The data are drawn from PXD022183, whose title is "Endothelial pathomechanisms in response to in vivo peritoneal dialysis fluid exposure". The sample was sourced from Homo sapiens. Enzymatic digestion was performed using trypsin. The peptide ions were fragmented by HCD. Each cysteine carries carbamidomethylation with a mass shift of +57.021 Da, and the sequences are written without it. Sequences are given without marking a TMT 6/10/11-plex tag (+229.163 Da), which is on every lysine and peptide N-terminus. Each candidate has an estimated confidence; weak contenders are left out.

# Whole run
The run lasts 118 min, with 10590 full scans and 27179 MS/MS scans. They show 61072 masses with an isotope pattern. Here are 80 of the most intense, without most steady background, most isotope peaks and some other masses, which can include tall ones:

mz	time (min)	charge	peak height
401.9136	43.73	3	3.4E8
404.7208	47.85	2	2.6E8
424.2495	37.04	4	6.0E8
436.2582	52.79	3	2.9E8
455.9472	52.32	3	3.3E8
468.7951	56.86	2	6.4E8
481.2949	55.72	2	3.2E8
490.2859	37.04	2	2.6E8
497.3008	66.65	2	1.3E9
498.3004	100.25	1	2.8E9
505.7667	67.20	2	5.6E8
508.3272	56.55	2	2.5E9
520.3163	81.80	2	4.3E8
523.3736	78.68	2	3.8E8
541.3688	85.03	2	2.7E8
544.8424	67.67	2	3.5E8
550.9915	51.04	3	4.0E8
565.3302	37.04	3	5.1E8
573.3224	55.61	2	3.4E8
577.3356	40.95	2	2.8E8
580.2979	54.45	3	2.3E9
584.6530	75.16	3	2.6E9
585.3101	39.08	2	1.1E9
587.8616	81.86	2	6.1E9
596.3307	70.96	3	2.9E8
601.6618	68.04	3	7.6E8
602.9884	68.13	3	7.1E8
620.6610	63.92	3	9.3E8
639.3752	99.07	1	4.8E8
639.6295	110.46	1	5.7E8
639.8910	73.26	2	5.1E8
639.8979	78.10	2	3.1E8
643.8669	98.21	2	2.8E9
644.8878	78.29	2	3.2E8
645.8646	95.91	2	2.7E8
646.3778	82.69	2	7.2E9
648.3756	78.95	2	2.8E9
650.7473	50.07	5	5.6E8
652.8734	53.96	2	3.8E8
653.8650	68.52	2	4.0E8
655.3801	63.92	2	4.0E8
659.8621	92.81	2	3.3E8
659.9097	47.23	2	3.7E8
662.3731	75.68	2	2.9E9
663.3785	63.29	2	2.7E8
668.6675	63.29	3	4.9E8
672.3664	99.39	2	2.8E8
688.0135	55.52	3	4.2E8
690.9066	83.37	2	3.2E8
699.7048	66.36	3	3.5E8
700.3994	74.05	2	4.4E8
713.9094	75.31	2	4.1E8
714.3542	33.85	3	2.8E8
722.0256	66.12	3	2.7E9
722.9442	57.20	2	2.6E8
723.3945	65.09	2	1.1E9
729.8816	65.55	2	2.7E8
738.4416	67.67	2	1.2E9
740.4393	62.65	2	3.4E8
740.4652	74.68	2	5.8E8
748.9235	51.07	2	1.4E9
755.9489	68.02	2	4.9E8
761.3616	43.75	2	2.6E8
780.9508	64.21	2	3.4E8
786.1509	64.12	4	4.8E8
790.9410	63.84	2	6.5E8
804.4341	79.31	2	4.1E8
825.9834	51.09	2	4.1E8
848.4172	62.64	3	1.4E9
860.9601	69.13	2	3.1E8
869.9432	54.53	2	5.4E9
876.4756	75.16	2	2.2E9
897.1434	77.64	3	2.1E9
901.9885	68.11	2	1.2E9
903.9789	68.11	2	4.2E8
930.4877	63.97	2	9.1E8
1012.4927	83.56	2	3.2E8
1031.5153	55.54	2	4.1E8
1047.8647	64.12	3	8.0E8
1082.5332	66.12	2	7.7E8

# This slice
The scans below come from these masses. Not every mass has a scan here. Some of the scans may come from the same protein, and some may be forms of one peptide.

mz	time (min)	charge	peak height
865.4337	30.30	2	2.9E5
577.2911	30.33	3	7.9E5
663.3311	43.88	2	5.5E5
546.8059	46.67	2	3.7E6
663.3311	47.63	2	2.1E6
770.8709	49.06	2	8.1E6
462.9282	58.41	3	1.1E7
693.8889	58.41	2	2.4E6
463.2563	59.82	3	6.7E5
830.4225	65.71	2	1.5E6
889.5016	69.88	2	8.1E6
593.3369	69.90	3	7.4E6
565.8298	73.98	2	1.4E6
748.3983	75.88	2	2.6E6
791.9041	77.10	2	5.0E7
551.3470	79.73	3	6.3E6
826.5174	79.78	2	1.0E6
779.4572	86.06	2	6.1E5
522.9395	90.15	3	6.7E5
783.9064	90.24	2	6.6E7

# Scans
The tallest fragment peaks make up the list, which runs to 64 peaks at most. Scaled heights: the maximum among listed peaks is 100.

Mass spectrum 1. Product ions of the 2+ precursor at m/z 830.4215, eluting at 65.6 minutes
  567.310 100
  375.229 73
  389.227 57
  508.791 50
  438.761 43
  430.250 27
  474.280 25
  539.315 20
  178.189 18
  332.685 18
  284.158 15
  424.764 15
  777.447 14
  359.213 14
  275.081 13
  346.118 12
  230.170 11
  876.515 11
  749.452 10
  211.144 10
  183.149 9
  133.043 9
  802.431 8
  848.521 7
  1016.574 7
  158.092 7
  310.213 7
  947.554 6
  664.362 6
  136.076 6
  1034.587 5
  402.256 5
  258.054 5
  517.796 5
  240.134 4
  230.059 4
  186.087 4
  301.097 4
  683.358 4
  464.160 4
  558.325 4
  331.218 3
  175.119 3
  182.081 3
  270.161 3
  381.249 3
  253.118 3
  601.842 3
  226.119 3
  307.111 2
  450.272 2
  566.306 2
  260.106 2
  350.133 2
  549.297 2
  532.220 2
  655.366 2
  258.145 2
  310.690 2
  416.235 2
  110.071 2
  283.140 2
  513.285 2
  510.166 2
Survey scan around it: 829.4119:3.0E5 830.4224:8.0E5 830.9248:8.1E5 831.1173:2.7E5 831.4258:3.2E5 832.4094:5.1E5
Peptide candidates:
1) EAHPLVASVCNAY (prob. 99%)
Source protein: Perilipin-1 (PLIN1, O60240)
Fragment ions: 182.081 (y1), 253.118 (y2), 359.213 (b1), 430.250 (b2), 567.310 (b3), 664.362 (b4), 777.447 (b5), 876.515 (b6), 438.761 (b6 2+), 947.554 (b7), 474.280 (b7 2+), 1034.587 (b8), 517.796 (b8 2+), 350.133 (y3-NH3), 510.166 (y4-NH3), 549.297 (b3-H2O), 1016.574 (b8-H2O), 508.791 (b8-H2O 2+), 558.325 (b9-H2O 2+), 331.218 (a1), 402.256 (a2), 539.315 (a3), 749.452 (a5), 848.521 (a6), 158.092 (internal-NA-CO), 183.149 (internal-PL-CO), 186.087 (internal-NA), 211.144 (internal-PL), 240.134 (internal-VAS-H2O), 258.145 (internal-VAS), 260.106 (internal-VC), 275.081 (internal-CN), 310.213 (internal-PLV), 346.118 (internal-CNA), 381.249 (internal-PLVA), 110.071 (H immonium), 133.043 (C(cam) immonium), 136.076 (Y immonium), 230.170 (intact tag)

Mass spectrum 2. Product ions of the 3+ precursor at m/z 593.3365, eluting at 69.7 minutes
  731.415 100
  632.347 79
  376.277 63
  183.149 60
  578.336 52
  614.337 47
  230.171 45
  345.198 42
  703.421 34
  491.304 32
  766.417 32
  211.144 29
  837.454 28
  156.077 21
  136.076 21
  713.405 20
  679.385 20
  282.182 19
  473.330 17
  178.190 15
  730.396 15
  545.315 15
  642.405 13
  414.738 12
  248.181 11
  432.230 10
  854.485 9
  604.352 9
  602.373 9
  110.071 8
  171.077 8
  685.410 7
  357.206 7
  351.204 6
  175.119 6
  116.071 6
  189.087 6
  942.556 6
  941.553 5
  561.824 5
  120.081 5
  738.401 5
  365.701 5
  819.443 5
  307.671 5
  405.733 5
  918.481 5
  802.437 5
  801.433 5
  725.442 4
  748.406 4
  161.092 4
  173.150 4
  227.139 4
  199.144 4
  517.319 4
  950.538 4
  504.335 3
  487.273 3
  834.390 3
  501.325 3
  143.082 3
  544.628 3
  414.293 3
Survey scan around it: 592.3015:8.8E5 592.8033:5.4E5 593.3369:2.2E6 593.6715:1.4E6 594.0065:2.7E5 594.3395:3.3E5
Peptide candidates:
1) N[Deamidated]SISVPIASTSDK (prob. 99%)
Source protein: Perilipin-1 (PLIN1, O60240)
Fragment ions: 376.277 (y1), 491.304 (y2), 578.336 (y3), 679.385 (y4), 766.417 (y5), 837.454 (y6), 950.538 (y7), 345.198 (b1), 432.230 (b2), 545.315 (b3), 632.347 (b4), 731.415 (b5), 941.553 (b7), 748.406 (y5-H2O), 819.443 (y6-H2O), 614.337 (b4-H2O), 713.405 (b5-H2O), 517.319 (a3), 604.352 (a4), 703.421 (a5), 161.092 (internal-ST-CO), 171.077 (internal-ST-H2O), 183.149 (internal-PI-CO), 189.087 (internal-ST), 211.144 (internal-PI), 282.182 (internal-PIA), 230.171 (intact tag), 942.556 (b7 isotope)

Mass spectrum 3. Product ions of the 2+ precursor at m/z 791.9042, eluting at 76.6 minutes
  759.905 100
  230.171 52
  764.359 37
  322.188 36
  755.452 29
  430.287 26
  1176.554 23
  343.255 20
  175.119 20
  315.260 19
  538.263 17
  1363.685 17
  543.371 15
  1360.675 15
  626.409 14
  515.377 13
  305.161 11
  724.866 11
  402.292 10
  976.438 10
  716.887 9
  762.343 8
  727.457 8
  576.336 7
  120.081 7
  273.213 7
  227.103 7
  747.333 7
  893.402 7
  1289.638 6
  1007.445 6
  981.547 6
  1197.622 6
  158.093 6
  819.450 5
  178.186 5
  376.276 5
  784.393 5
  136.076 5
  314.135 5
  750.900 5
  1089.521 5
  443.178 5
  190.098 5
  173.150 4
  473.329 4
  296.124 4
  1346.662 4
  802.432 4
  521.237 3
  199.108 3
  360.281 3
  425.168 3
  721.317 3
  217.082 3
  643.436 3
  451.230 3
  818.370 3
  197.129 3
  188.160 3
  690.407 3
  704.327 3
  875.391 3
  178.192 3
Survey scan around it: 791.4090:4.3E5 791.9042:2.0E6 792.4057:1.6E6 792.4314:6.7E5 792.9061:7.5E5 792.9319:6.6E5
Peptide candidates:
1) LSLM[Oxidation]EPESEFR (prob. 99%)
Source protein: Perilipin-1 (PLIN1, O60240)
Fragment ions: 175.119 (y1), 322.188 (y2), 451.230 (y3), 538.263 (y4), 764.359 (y6), 893.402 (y7), 343.255 (b1), 430.287 (b2), 543.371 (b3), 690.407 (b4), 819.450 (b5), 158.093 (y1-NH3), 305.161 (y2-NH3), 521.237 (y4-NH3), 747.333 (y6-NH3), 875.391 (y7-H2O), 976.438 (y8-CH4SO), 1089.521 (y9-CH4SO), 1176.554 (y10-CH4SO), 626.409 (b4-CH4SO), 755.452 (b5-CH4SO), 981.547 (b7-CH4SO), 1197.622 (b9-CH4SO), 315.260 (a1), 402.292 (a2), 515.377 (a3), 759.905 (prec-CH4SO 2+), 296.124 (internal-PES-H2O), 314.135 (internal-PES), 443.178 (internal-EPES), 120.081 (F immonium), 230.171 (intact tag)

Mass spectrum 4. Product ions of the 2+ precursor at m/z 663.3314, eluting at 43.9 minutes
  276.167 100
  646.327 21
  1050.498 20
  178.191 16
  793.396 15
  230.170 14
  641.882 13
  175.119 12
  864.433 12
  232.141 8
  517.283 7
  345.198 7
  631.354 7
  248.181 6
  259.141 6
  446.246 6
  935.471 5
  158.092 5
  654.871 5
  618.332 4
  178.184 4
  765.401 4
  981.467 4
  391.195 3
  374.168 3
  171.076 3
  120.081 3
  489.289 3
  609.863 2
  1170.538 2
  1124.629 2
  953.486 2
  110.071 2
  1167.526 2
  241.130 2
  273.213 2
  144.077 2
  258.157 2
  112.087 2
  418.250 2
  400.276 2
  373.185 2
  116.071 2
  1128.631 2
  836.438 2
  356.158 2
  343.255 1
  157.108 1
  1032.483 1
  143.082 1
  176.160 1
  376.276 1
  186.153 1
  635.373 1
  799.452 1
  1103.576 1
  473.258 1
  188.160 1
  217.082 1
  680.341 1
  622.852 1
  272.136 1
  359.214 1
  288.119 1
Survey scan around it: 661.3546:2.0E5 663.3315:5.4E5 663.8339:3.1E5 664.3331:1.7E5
Peptide candidates:
1) DTAEFAAN[Deamidated]TR (prob. 99%)
Source protein: Perilipin-1 (PLIN1, O60240)
Fragment ions: 175.119 (y1), 276.167 (y2), 391.195 (y3), 680.341 (y6), 981.467 (y9), 345.198 (b1), 446.246 (b2), 517.283 (b3), 646.327 (b4), 793.396 (b5), 864.433 (b6), 935.471 (b7), 1050.498 (b8), 157.108 (y1-H2O), 158.092 (y1-NH3), 258.157 (y2-H2O), 259.141 (y2-NH3), 373.185 (y3-H2O), 374.168 (y3-NH3), 1032.483 (b8-H2O), 418.250 (a2), 489.289 (a3), 618.332 (a4), 765.401 (a5), 836.438 (a6), 143.082 (internal-AA), 217.082 (internal-N[Deamidated]T), 288.119 (internal-AN[Deamidated]T), 112.087 (R-NH3 immonium), 120.081 (F immonium), 230.170 (intact tag)

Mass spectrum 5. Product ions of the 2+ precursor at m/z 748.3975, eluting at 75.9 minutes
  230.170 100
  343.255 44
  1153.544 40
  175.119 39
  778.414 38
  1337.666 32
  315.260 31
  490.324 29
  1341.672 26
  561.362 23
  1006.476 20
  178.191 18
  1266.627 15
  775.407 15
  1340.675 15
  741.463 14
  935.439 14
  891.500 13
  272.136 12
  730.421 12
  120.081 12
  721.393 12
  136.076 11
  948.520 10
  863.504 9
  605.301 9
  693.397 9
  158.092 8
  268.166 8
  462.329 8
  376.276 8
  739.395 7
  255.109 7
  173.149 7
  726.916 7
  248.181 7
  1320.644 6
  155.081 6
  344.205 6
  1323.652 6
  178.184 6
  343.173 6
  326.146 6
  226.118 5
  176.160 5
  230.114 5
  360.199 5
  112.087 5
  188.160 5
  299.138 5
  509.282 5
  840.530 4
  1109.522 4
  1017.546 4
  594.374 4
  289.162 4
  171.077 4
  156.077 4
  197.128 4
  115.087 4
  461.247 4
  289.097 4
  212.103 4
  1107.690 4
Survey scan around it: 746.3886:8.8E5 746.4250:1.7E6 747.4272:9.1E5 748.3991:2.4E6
Peptide candidates:
1) LFACGIGSTANR (prob. 99%)
Source protein: Protein mono-ADP-ribosyltransferase PARP4 (PARP4, Q9UKK3)
Fragment ions: 175.119 (y1), 289.162 (y2), 360.199 (y3), 461.247 (y4), 605.301 (y6), 775.407 (y8), 935.439 (y9), 1006.476 (y10), 1153.544 (y11), 343.255 (b1), 490.324 (b2), 561.362 (b3), 721.393 (b4), 778.414 (b5), 891.500 (b6), 948.520 (b7), 158.092 (y1-NH3), 272.136 (y2-NH3), 343.173 (y3-NH3), 1017.546 (b8-H2O), 315.260 (a1), 462.329 (a2), 693.397 (a4), 863.504 (a6), 739.395 (prec-H2O 2+), 289.097 (internal-ACG), 112.087 (R-NH3 immonium), 120.081 (F immonium), 230.170 (intact tag)

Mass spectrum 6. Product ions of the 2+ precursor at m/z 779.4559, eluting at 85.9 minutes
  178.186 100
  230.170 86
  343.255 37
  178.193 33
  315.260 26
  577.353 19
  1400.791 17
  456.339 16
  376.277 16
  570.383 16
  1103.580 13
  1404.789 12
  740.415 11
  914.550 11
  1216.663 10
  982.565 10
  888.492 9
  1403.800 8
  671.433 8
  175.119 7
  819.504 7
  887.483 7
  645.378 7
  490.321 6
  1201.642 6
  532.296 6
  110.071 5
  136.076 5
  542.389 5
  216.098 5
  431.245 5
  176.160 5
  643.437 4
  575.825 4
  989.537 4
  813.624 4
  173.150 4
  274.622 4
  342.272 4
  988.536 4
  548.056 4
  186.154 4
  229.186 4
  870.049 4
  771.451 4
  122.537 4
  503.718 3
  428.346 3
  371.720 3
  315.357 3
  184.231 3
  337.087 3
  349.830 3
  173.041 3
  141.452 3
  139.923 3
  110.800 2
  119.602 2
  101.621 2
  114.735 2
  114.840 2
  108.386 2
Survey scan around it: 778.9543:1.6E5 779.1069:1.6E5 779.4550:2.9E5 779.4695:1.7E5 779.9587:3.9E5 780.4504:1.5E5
Peptide candidates:
1) IINTFYSNK (prob. 99%)
Source protein: Heat shock protein HSP 90-beta (HSP90AB1, P08238) (or a close relative)
Fragment ions: 376.277 (y1), 490.321 (y2), 577.353 (y3), 740.415 (y4), 887.483 (y5), 988.536 (y6), 343.255 (b1), 456.339 (b2), 570.383 (b3), 671.433 (b4), 315.260 (a1), 428.346 (a2), 542.389 (a3), 643.437 (a4), 136.076 (Y immonium), 230.170 (intact tag), 989.537 (y6 isotope)

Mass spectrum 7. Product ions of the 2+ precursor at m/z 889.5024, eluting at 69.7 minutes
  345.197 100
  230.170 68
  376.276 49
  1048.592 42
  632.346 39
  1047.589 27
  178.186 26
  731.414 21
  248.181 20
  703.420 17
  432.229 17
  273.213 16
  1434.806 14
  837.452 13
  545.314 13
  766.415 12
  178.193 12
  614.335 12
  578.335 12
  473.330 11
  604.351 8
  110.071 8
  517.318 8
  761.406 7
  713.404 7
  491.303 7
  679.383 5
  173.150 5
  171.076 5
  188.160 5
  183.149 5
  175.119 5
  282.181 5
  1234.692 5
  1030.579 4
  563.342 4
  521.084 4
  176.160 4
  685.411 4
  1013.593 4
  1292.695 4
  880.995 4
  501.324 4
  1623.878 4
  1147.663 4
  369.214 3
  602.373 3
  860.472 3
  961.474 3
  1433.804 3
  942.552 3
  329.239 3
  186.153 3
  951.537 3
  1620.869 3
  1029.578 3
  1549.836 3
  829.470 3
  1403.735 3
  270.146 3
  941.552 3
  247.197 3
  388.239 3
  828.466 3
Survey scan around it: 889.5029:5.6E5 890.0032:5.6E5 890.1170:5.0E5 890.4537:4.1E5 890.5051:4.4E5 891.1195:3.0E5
Same neutral mass as scan 2, in a different charge state and at about the same time. The peaks in common include that scan's b5, b7, y1, y2, y3, y4, y5 and y6.
Peptide candidates:
1) N[Deamidated]SISVPIASTSDK (prob. 99%)
Source protein: Perilipin-1 (PLIN1, O60240)
Fragment ions: 376.276 (y1), 491.303 (y2), 578.335 (y3), 679.383 (y4), 766.415 (y5), 837.452 (y6), 1047.589 (y8), 1433.804 (y12), 345.197 (b1), 432.229 (b2), 545.314 (b3), 632.346 (b4), 731.414 (b5), 828.466 (b6), 941.552 (b7), 1029.578 (y8-H2O), 614.335 (b4-H2O), 713.404 (b5-H2O), 517.318 (a3), 604.351 (a4), 703.420 (a5), 880.995 (prec-NH3 2+), 282.181 (internal-PIA), 369.214 (internal-PIAS), 230.170 (intact tag), 829.470 (b6 isotope)

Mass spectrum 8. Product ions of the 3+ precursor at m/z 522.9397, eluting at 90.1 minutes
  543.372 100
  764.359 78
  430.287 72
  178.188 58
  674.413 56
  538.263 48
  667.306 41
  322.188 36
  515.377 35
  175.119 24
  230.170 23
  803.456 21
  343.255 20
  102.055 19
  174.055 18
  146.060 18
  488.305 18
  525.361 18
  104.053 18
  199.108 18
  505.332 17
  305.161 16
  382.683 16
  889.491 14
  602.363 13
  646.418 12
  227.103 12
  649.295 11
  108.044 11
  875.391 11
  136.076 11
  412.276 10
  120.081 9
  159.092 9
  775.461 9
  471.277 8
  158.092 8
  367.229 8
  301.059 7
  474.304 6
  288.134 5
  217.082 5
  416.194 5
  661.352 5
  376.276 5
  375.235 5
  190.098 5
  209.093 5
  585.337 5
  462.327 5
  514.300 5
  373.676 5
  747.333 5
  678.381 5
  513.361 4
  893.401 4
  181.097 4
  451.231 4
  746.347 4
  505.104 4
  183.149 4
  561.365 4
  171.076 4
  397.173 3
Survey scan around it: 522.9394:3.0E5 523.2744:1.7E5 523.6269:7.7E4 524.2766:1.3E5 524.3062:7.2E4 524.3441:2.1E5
Relative to scan 3, the neutral mass is about 16.00 Da lighter. The peaks in common include that scan's b2, b3, y1, y2, y3, y4, y6 and y7. Moved by the same mass: scan 3's b4 to 674.413, b5 to 803.456.
Peptide candidates:
1) LSLMEPESEFR (prob. 99%)
Source protein: Perilipin-1 (PLIN1, O60240)
Fragment ions: 175.119 (y1), 322.188 (y2), 451.231 (y3), 538.263 (y4), 667.306 (y5), 764.359 (y6), 382.683 (y6 2+), 893.401 (y7), 343.255 (b1), 430.287 (b2), 543.372 (b3), 674.413 (b4), 803.456 (b5), 158.092 (y1-NH3), 305.161 (y2-NH3), 649.295 (y5-H2O), 746.347 (y6-H2O), 747.333 (y6-NH3), 373.676 (y6-H2O 2+), 875.391 (y7-H2O), 412.276 (b2-H2O), 525.361 (b3-H2O), 515.377 (a3), 646.418 (a4), 775.461 (a5), 199.108 (internal-EP-CO), 209.093 (internal-EP-H2O), 217.082 (internal-ES), 227.103 (internal-EP), 102.055 (E immonium), 104.053 (M immonium), 120.081 (F immonium), 230.170 (intact tag)

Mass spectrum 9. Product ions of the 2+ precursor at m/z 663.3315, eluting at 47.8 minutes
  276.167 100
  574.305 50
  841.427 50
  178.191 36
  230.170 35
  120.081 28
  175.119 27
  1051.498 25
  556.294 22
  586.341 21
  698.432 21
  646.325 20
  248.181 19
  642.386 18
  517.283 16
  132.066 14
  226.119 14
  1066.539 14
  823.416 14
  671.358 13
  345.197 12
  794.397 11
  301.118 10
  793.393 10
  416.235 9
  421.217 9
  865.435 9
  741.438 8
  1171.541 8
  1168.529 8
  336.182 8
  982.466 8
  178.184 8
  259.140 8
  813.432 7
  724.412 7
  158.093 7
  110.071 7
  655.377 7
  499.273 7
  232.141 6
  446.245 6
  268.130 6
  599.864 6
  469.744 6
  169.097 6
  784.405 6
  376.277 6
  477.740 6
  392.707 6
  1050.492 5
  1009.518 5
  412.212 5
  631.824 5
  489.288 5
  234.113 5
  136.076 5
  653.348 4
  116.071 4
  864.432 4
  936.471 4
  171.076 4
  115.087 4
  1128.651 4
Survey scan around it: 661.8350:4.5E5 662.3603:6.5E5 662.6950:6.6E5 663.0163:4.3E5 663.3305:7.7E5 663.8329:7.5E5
The same precursor as scan 4, but 4 min later. Recurring here: that scan's b2, b3, b4, b5, b6, b8, y1 and y2.
Peptide candidates:
1) DTAEFAAN[Deamidated]TR (prob. 99%)
Source protein: Perilipin-1 (PLIN1, O60240)
Fragment ions: 175.119 (y1), 276.167 (y2), 345.197 (b1), 446.245 (b2), 517.283 (b3), 646.325 (b4), 793.393 (b5), 864.432 (b6), 1050.492 (b8), 158.093 (y1-NH3), 259.140 (y2-NH3), 499.273 (b3-H2O), 489.288 (a3), 120.081 (F immonium), 230.170 (intact tag)

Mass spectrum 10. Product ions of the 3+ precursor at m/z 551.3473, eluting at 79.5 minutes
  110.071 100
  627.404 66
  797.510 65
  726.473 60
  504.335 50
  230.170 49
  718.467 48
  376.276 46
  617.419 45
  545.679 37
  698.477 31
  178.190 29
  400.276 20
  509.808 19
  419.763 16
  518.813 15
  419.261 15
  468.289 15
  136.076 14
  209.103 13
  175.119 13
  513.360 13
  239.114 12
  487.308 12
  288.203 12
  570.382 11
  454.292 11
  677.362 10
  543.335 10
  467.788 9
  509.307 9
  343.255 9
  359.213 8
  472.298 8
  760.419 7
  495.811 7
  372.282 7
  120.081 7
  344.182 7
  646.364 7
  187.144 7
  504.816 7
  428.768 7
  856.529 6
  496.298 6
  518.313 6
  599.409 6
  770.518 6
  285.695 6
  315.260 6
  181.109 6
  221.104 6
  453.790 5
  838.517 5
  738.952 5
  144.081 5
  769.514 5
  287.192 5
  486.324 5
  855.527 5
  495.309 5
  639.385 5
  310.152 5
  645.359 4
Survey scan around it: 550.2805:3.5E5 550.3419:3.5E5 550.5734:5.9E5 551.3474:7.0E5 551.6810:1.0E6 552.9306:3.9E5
Peptide candidates:
1) GLLGGVAHTLQK (prob. 99%)
Source protein: Perilipin-1 (PLIN1, O60240)
Fragment ions: 376.276 (y1), 504.335 (y2), 617.419 (y3), 718.467 (y4), 855.527 (y5), 287.192 (b1), 400.276 (b2), 513.360 (b3), 570.382 (b4), 627.404 (b5), 726.473 (b6), 797.510 (b7), 467.788 (b8 2+), 518.313 (b9 2+), 486.324 (y2-H2O), 487.308 (y2-NH3), 599.409 (y3-H2O), 419.261 (y5-H2O 2+), 509.307 (b9-H2O 2+), 372.282 (a2), 698.477 (a6), 769.514 (a7), 181.109 (internal-AH-CO), 209.103 (internal-AH), 221.104 (internal-HT-H2O), 239.114 (internal-HT), 310.152 (internal-AHT), 110.071 (H immonium), 230.170 (intact tag), 419.763 (y5-H2O 2+ isotope)

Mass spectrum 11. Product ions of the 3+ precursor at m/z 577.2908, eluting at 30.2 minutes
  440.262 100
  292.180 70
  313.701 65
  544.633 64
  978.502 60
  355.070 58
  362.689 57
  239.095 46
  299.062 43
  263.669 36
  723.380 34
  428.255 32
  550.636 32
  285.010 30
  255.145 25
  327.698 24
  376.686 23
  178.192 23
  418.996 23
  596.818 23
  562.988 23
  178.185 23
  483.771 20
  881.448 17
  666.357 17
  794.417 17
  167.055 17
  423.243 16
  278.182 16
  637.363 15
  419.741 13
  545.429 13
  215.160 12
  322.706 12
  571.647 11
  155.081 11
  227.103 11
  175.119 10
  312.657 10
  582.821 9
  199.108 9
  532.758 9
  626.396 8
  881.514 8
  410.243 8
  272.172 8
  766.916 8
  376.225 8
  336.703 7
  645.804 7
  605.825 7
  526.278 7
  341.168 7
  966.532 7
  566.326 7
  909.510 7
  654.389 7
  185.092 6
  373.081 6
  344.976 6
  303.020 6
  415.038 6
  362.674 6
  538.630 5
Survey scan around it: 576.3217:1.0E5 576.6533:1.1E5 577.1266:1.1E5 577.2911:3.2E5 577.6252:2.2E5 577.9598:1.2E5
Peptide candidates:
1) RAS[Phospho]GAPSAGPEPAPR (prob. 98%)
Source protein: Perilipin-1 (PLIN1, O60240)
Fragment ions: 175.119 (y1), 272.172 (y2), 440.262 (y4), 666.357 (y6), 723.380 (y7), 794.417 (y8), 881.448 (y9), 978.502 (y10), 312.657 (b3 2+), 341.168 (b4 2+), 376.686 (b5 2+), 532.758 (b9 2+), 645.804 (b11 2+), 255.145 (y2-NH3), 263.669 (b3-H3PO4 2+), 292.180 (b4-H3PO4 2+), 654.389 (b5-H3PO4), 327.698 (b5-H3PO4 2+), 376.225 (b6-H3PO4 2+), 419.741 (b7-H3PO4 2+), 909.510 (b8-H3PO4), 966.532 (b9-H3PO4), 483.771 (b9-H3PO4 2+), 596.818 (b11-H3PO4 2+), 544.633 (prec-H3PO4 3+), 155.081 (internal-GP), 185.092 (internal-PS), 199.108 (internal-PE-CO), 227.103 (internal-PE)

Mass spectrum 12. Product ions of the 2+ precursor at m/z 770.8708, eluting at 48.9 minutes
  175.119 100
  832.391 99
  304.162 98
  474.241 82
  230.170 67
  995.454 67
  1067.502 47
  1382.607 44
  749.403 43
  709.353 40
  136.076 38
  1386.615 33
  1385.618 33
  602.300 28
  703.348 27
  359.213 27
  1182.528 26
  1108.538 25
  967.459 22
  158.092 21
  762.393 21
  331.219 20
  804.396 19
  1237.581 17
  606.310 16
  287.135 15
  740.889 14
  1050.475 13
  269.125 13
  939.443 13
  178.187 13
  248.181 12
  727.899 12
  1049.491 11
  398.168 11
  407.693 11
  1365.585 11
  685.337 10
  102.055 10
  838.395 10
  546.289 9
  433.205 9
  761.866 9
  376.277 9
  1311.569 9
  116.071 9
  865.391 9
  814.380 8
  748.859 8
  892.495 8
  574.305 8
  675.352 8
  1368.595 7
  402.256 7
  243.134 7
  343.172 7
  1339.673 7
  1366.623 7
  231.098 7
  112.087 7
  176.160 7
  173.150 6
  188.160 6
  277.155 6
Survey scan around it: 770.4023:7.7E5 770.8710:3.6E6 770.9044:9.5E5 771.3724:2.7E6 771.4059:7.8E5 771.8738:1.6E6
Peptide candidates:
1) EDQTEYLEER (prob. 99%)
Source protein: Heat shock protein HSP 90-beta (HSP90AB1, P08238) (or a close relative)
Fragment ions: 175.119 (y1), 304.162 (y2), 433.205 (y3), 546.289 (y4), 709.353 (y5), 838.395 (y6), 939.443 (y7), 1067.502 (y8), 1182.528 (y9), 359.213 (b1), 474.241 (b2), 602.300 (b3), 703.348 (b4), 832.391 (b5), 995.454 (b6), 1108.538 (b7), 1237.581 (b8), 1366.623 (b9), 158.092 (y1-NH3), 287.135 (y2-NH3), 1049.491 (y8-H2O), 1050.475 (y8-NH3), 685.337 (b4-H2O), 814.380 (b5-H2O), 331.219 (a1), 574.305 (a3), 675.352 (a4), 804.396 (a5), 967.459 (a6), 761.866 (prec-H2O 2+), 231.098 (internal-TE), 243.134 (internal-LE), 277.155 (internal-YL), 102.055 (E immonium), 112.087 (R-NH3 immonium), 136.076 (Y immonium), 230.170 (intact tag)

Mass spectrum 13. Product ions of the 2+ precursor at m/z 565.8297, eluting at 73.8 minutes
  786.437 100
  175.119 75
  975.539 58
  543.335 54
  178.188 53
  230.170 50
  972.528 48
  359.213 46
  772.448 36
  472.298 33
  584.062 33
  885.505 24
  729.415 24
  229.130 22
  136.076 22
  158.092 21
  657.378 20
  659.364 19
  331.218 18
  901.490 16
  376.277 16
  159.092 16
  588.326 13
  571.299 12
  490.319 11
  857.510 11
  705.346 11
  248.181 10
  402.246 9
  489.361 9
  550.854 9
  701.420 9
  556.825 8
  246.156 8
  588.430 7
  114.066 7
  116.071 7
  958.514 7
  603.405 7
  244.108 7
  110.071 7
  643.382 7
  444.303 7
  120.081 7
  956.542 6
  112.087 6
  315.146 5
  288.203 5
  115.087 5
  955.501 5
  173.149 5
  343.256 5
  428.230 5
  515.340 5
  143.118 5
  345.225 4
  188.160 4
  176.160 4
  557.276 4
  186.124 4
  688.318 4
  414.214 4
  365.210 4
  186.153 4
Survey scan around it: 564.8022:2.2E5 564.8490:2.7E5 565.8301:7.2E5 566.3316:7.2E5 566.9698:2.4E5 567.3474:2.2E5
Peptide candidates:
1) ELAWGVAR (prob. 99%)
Source protein: Perilipin-1 (PLIN1, O60240)
Fragment ions: 175.119 (y1), 246.156 (y2), 345.225 (y3), 402.246 (y4), 588.326 (y5), 659.364 (y6), 772.448 (y7), 359.213 (b1), 472.298 (b2), 543.335 (b3), 729.415 (b4), 786.437 (b5), 885.505 (b6), 956.542 (b7), 158.092 (y1-NH3), 229.130 (y2-NH3), 571.299 (y5-NH3), 331.218 (a1), 444.303 (a2), 515.340 (a3), 701.420 (a4), 857.510 (a6), 556.825 (prec-H2O 2+), 244.108 (internal-WG), 315.146 (internal-AWG), 414.214 (internal-AWGV), 428.230 (internal-LAWG), 112.087 (R-NH3 immonium), 159.092 (W immonium), 230.170 (intact tag)

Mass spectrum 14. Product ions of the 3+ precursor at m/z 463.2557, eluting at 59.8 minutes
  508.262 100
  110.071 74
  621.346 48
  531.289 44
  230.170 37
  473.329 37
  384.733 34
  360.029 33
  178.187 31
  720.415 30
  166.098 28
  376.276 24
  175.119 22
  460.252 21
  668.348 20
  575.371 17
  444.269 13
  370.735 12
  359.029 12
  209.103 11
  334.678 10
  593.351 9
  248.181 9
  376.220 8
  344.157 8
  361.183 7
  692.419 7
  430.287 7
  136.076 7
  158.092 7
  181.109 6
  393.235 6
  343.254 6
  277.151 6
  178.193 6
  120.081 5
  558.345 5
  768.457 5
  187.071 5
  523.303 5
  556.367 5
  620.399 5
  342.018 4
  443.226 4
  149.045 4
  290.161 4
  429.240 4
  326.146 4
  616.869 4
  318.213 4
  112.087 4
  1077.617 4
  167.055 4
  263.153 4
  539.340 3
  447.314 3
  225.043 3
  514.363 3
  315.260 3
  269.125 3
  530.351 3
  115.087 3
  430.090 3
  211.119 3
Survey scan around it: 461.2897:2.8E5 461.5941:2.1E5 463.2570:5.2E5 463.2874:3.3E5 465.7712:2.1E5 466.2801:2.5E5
Peptide candidates:
1) YDIVHAVGER (prob. 99%)
Source protein: Uncharacterized protein KIAA1671 (KIAA1671, Q9BY89)
Fragment ions: 175.119 (y1), 361.183 (y3), 460.252 (y4), 531.289 (y5), 668.348 (y6), 334.678 (y6 2+), 393.235 (b1), 508.262 (b2), 621.346 (b3), 720.415 (b4), 429.240 (b5 2+), 158.092 (y1-NH3), 344.157 (y3-NH3), 443.226 (y4-NH3), 593.351 (a3), 692.419 (a4), 181.109 (internal-HA-CO), 187.071 (internal-GE), 209.103 (internal-HA), 110.071 (H immonium), 112.087 (R-NH3 immonium), 136.076 (Y immonium), 230.170 (intact tag)

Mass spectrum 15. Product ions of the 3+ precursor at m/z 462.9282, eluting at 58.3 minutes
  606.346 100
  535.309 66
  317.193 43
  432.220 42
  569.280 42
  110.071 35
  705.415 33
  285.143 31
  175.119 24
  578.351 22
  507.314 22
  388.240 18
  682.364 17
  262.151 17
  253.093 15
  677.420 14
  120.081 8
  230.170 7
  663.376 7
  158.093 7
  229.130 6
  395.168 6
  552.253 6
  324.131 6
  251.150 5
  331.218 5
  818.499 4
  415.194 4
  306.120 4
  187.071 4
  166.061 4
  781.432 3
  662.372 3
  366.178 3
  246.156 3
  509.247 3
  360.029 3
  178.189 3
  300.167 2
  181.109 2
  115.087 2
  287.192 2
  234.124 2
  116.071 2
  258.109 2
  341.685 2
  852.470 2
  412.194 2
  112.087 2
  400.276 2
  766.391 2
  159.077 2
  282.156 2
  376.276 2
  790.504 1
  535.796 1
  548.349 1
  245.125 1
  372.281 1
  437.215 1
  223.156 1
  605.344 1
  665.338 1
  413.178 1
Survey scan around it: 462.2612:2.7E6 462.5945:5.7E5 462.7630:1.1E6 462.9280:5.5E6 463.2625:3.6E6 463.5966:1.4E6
Peptide candidates:
1) TGFAVIHDAAR (prob. 99%)
Source protein: Cyclin-dependent kinase 4 inhibitor C (CDKN2C, P42773)
Fragment ions: 175.119 (y1), 246.156 (y2), 317.193 (y3), 432.220 (y4), 569.280 (y5), 285.143 (y5 2+), 682.364 (y6), 341.685 (y6 2+), 781.432 (y7), 852.470 (y8), 331.218 (b1), 388.240 (b2), 535.309 (b3), 606.346 (b4), 705.415 (b5), 818.499 (b6), 535.796 (b8 2+), 158.093 (y1-NH3), 229.130 (y2-NH3), 300.167 (y3-NH3), 415.194 (y4-NH3), 552.253 (y5-NH3), 665.338 (y6-NH3), 507.314 (a3), 578.351 (a4), 677.420 (a5), 790.504 (a6), 159.077 (internal-DA-CO), 187.071 (internal-DA), 223.156 (internal-IH-CO), 251.150 (internal-IH), 253.093 (internal-HD), 258.109 (internal-DAA), 324.131 (internal-HDA), 366.178 (internal-IHD), 395.168 (internal-HDAA), 437.215 (internal-IHDA), 110.071 (H immonium), 112.087 (R-NH3 immonium), 120.081 (F immonium), 230.170 (intact tag)

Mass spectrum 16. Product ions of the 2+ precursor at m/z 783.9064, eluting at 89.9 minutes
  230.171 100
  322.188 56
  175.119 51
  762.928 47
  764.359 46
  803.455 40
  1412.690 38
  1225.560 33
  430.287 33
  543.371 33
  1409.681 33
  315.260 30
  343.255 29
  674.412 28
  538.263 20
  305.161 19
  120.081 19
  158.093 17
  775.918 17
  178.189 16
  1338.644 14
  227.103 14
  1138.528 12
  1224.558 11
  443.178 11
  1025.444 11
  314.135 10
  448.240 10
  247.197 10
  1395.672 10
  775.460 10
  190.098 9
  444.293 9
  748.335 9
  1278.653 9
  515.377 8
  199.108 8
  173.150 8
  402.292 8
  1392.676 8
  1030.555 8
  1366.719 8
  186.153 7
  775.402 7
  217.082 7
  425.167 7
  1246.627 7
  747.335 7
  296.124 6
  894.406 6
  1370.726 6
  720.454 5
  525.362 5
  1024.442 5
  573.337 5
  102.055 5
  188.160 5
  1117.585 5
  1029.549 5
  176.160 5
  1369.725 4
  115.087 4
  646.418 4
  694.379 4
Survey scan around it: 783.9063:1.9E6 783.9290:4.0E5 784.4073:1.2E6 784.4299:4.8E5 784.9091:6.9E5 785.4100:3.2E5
Same neutral mass as scan 8, at another charge and at about the same time. Recurring here: scan 8's b2, b3, b4, b5, y1, y2, y4 and y6.
Peptide candidates:
1) LSLMEPESEFR (prob. 99%)
Source protein: Perilipin-1 (PLIN1, O60240)
Fragment ions: 175.119 (y1), 322.188 (y2), 538.263 (y4), 764.359 (y6), 1024.442 (y8), 1224.558 (y10), 343.255 (b1), 430.287 (b2), 543.371 (b3), 674.412 (b4), 803.455 (b5), 1029.549 (b7), 158.093 (y1-NH3), 305.161 (y2-NH3), 747.335 (y6-NH3), 525.362 (b3-H2O), 315.260 (a1), 402.292 (a2), 515.377 (a3), 646.418 (a4), 775.460 (a5), 199.108 (internal-EP-CO), 217.082 (internal-ES), 227.103 (internal-EP), 296.124 (internal-PES-H2O), 314.135 (internal-PES), 443.178 (internal-EPES), 102.055 (E immonium), 120.081 (F immonium), 230.171 (intact tag)

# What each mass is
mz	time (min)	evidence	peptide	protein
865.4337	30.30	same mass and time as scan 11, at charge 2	RAS[Phospho]GAPSAGPEPAPR	PLIN1
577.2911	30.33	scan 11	RAS[Phospho]GAPSAGPEPAPR	PLIN1
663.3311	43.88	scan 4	DTAEFAAN[Deamidated]TR	PLIN1
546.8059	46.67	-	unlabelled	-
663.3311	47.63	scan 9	DTAEFAAN[Deamidated]TR	PLIN1
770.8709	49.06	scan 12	EDQTEYLEER	HSP90AB1 (or a close relative)
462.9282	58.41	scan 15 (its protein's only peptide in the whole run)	TGFAVIHDAAR	CDKN2C (rests on one peptide)
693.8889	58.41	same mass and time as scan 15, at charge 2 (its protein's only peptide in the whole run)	TGFAVIHDAAR	CDKN2C (rests on one peptide)
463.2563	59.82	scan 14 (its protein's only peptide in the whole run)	YDIVHAVGER	KIAA1671 (rests on one peptide)
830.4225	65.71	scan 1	EAHPLVASVCNAY	PLIN1
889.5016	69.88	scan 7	N[Deamidated]SISVPIASTSDK	PLIN1
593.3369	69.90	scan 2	N[Deamidated]SISVPIASTSDK	PLIN1
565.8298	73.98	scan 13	ELAWGVAR	PLIN1
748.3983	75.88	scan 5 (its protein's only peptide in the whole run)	LFACGIGSTANR	PARP4 (rests on one peptide)
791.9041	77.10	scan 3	LSLM[Oxidation]EPESEFR	PLIN1
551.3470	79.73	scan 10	GLLGGVAHTLQK	PLIN1
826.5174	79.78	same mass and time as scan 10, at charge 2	GLLGGVAHTLQK	PLIN1
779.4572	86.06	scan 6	IINTFYSNK	HSP90AB1 (or a close relative)
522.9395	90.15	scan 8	LSLMEPESEFR	PLIN1
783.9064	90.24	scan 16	LSLMEPESEFR	PLIN1

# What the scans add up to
- Scans 1, 2, 3, 4, 7, 8, 9, 10, 11, 13 and 16: 7 peptides of Perilipin-1 (PLIN1, O60240). These scans cover residues 46-58, 129-141, 151-168, 330-341, 407-417 and 434-448 of its 522 residues.
- Scans 6 and 12: 2 peptides of Heat shock protein HSP 90-beta (HSP90AB1, P08238). These scans cover residues 28-36 and 187-196 of its 724 residues. Each could also come from a close relative.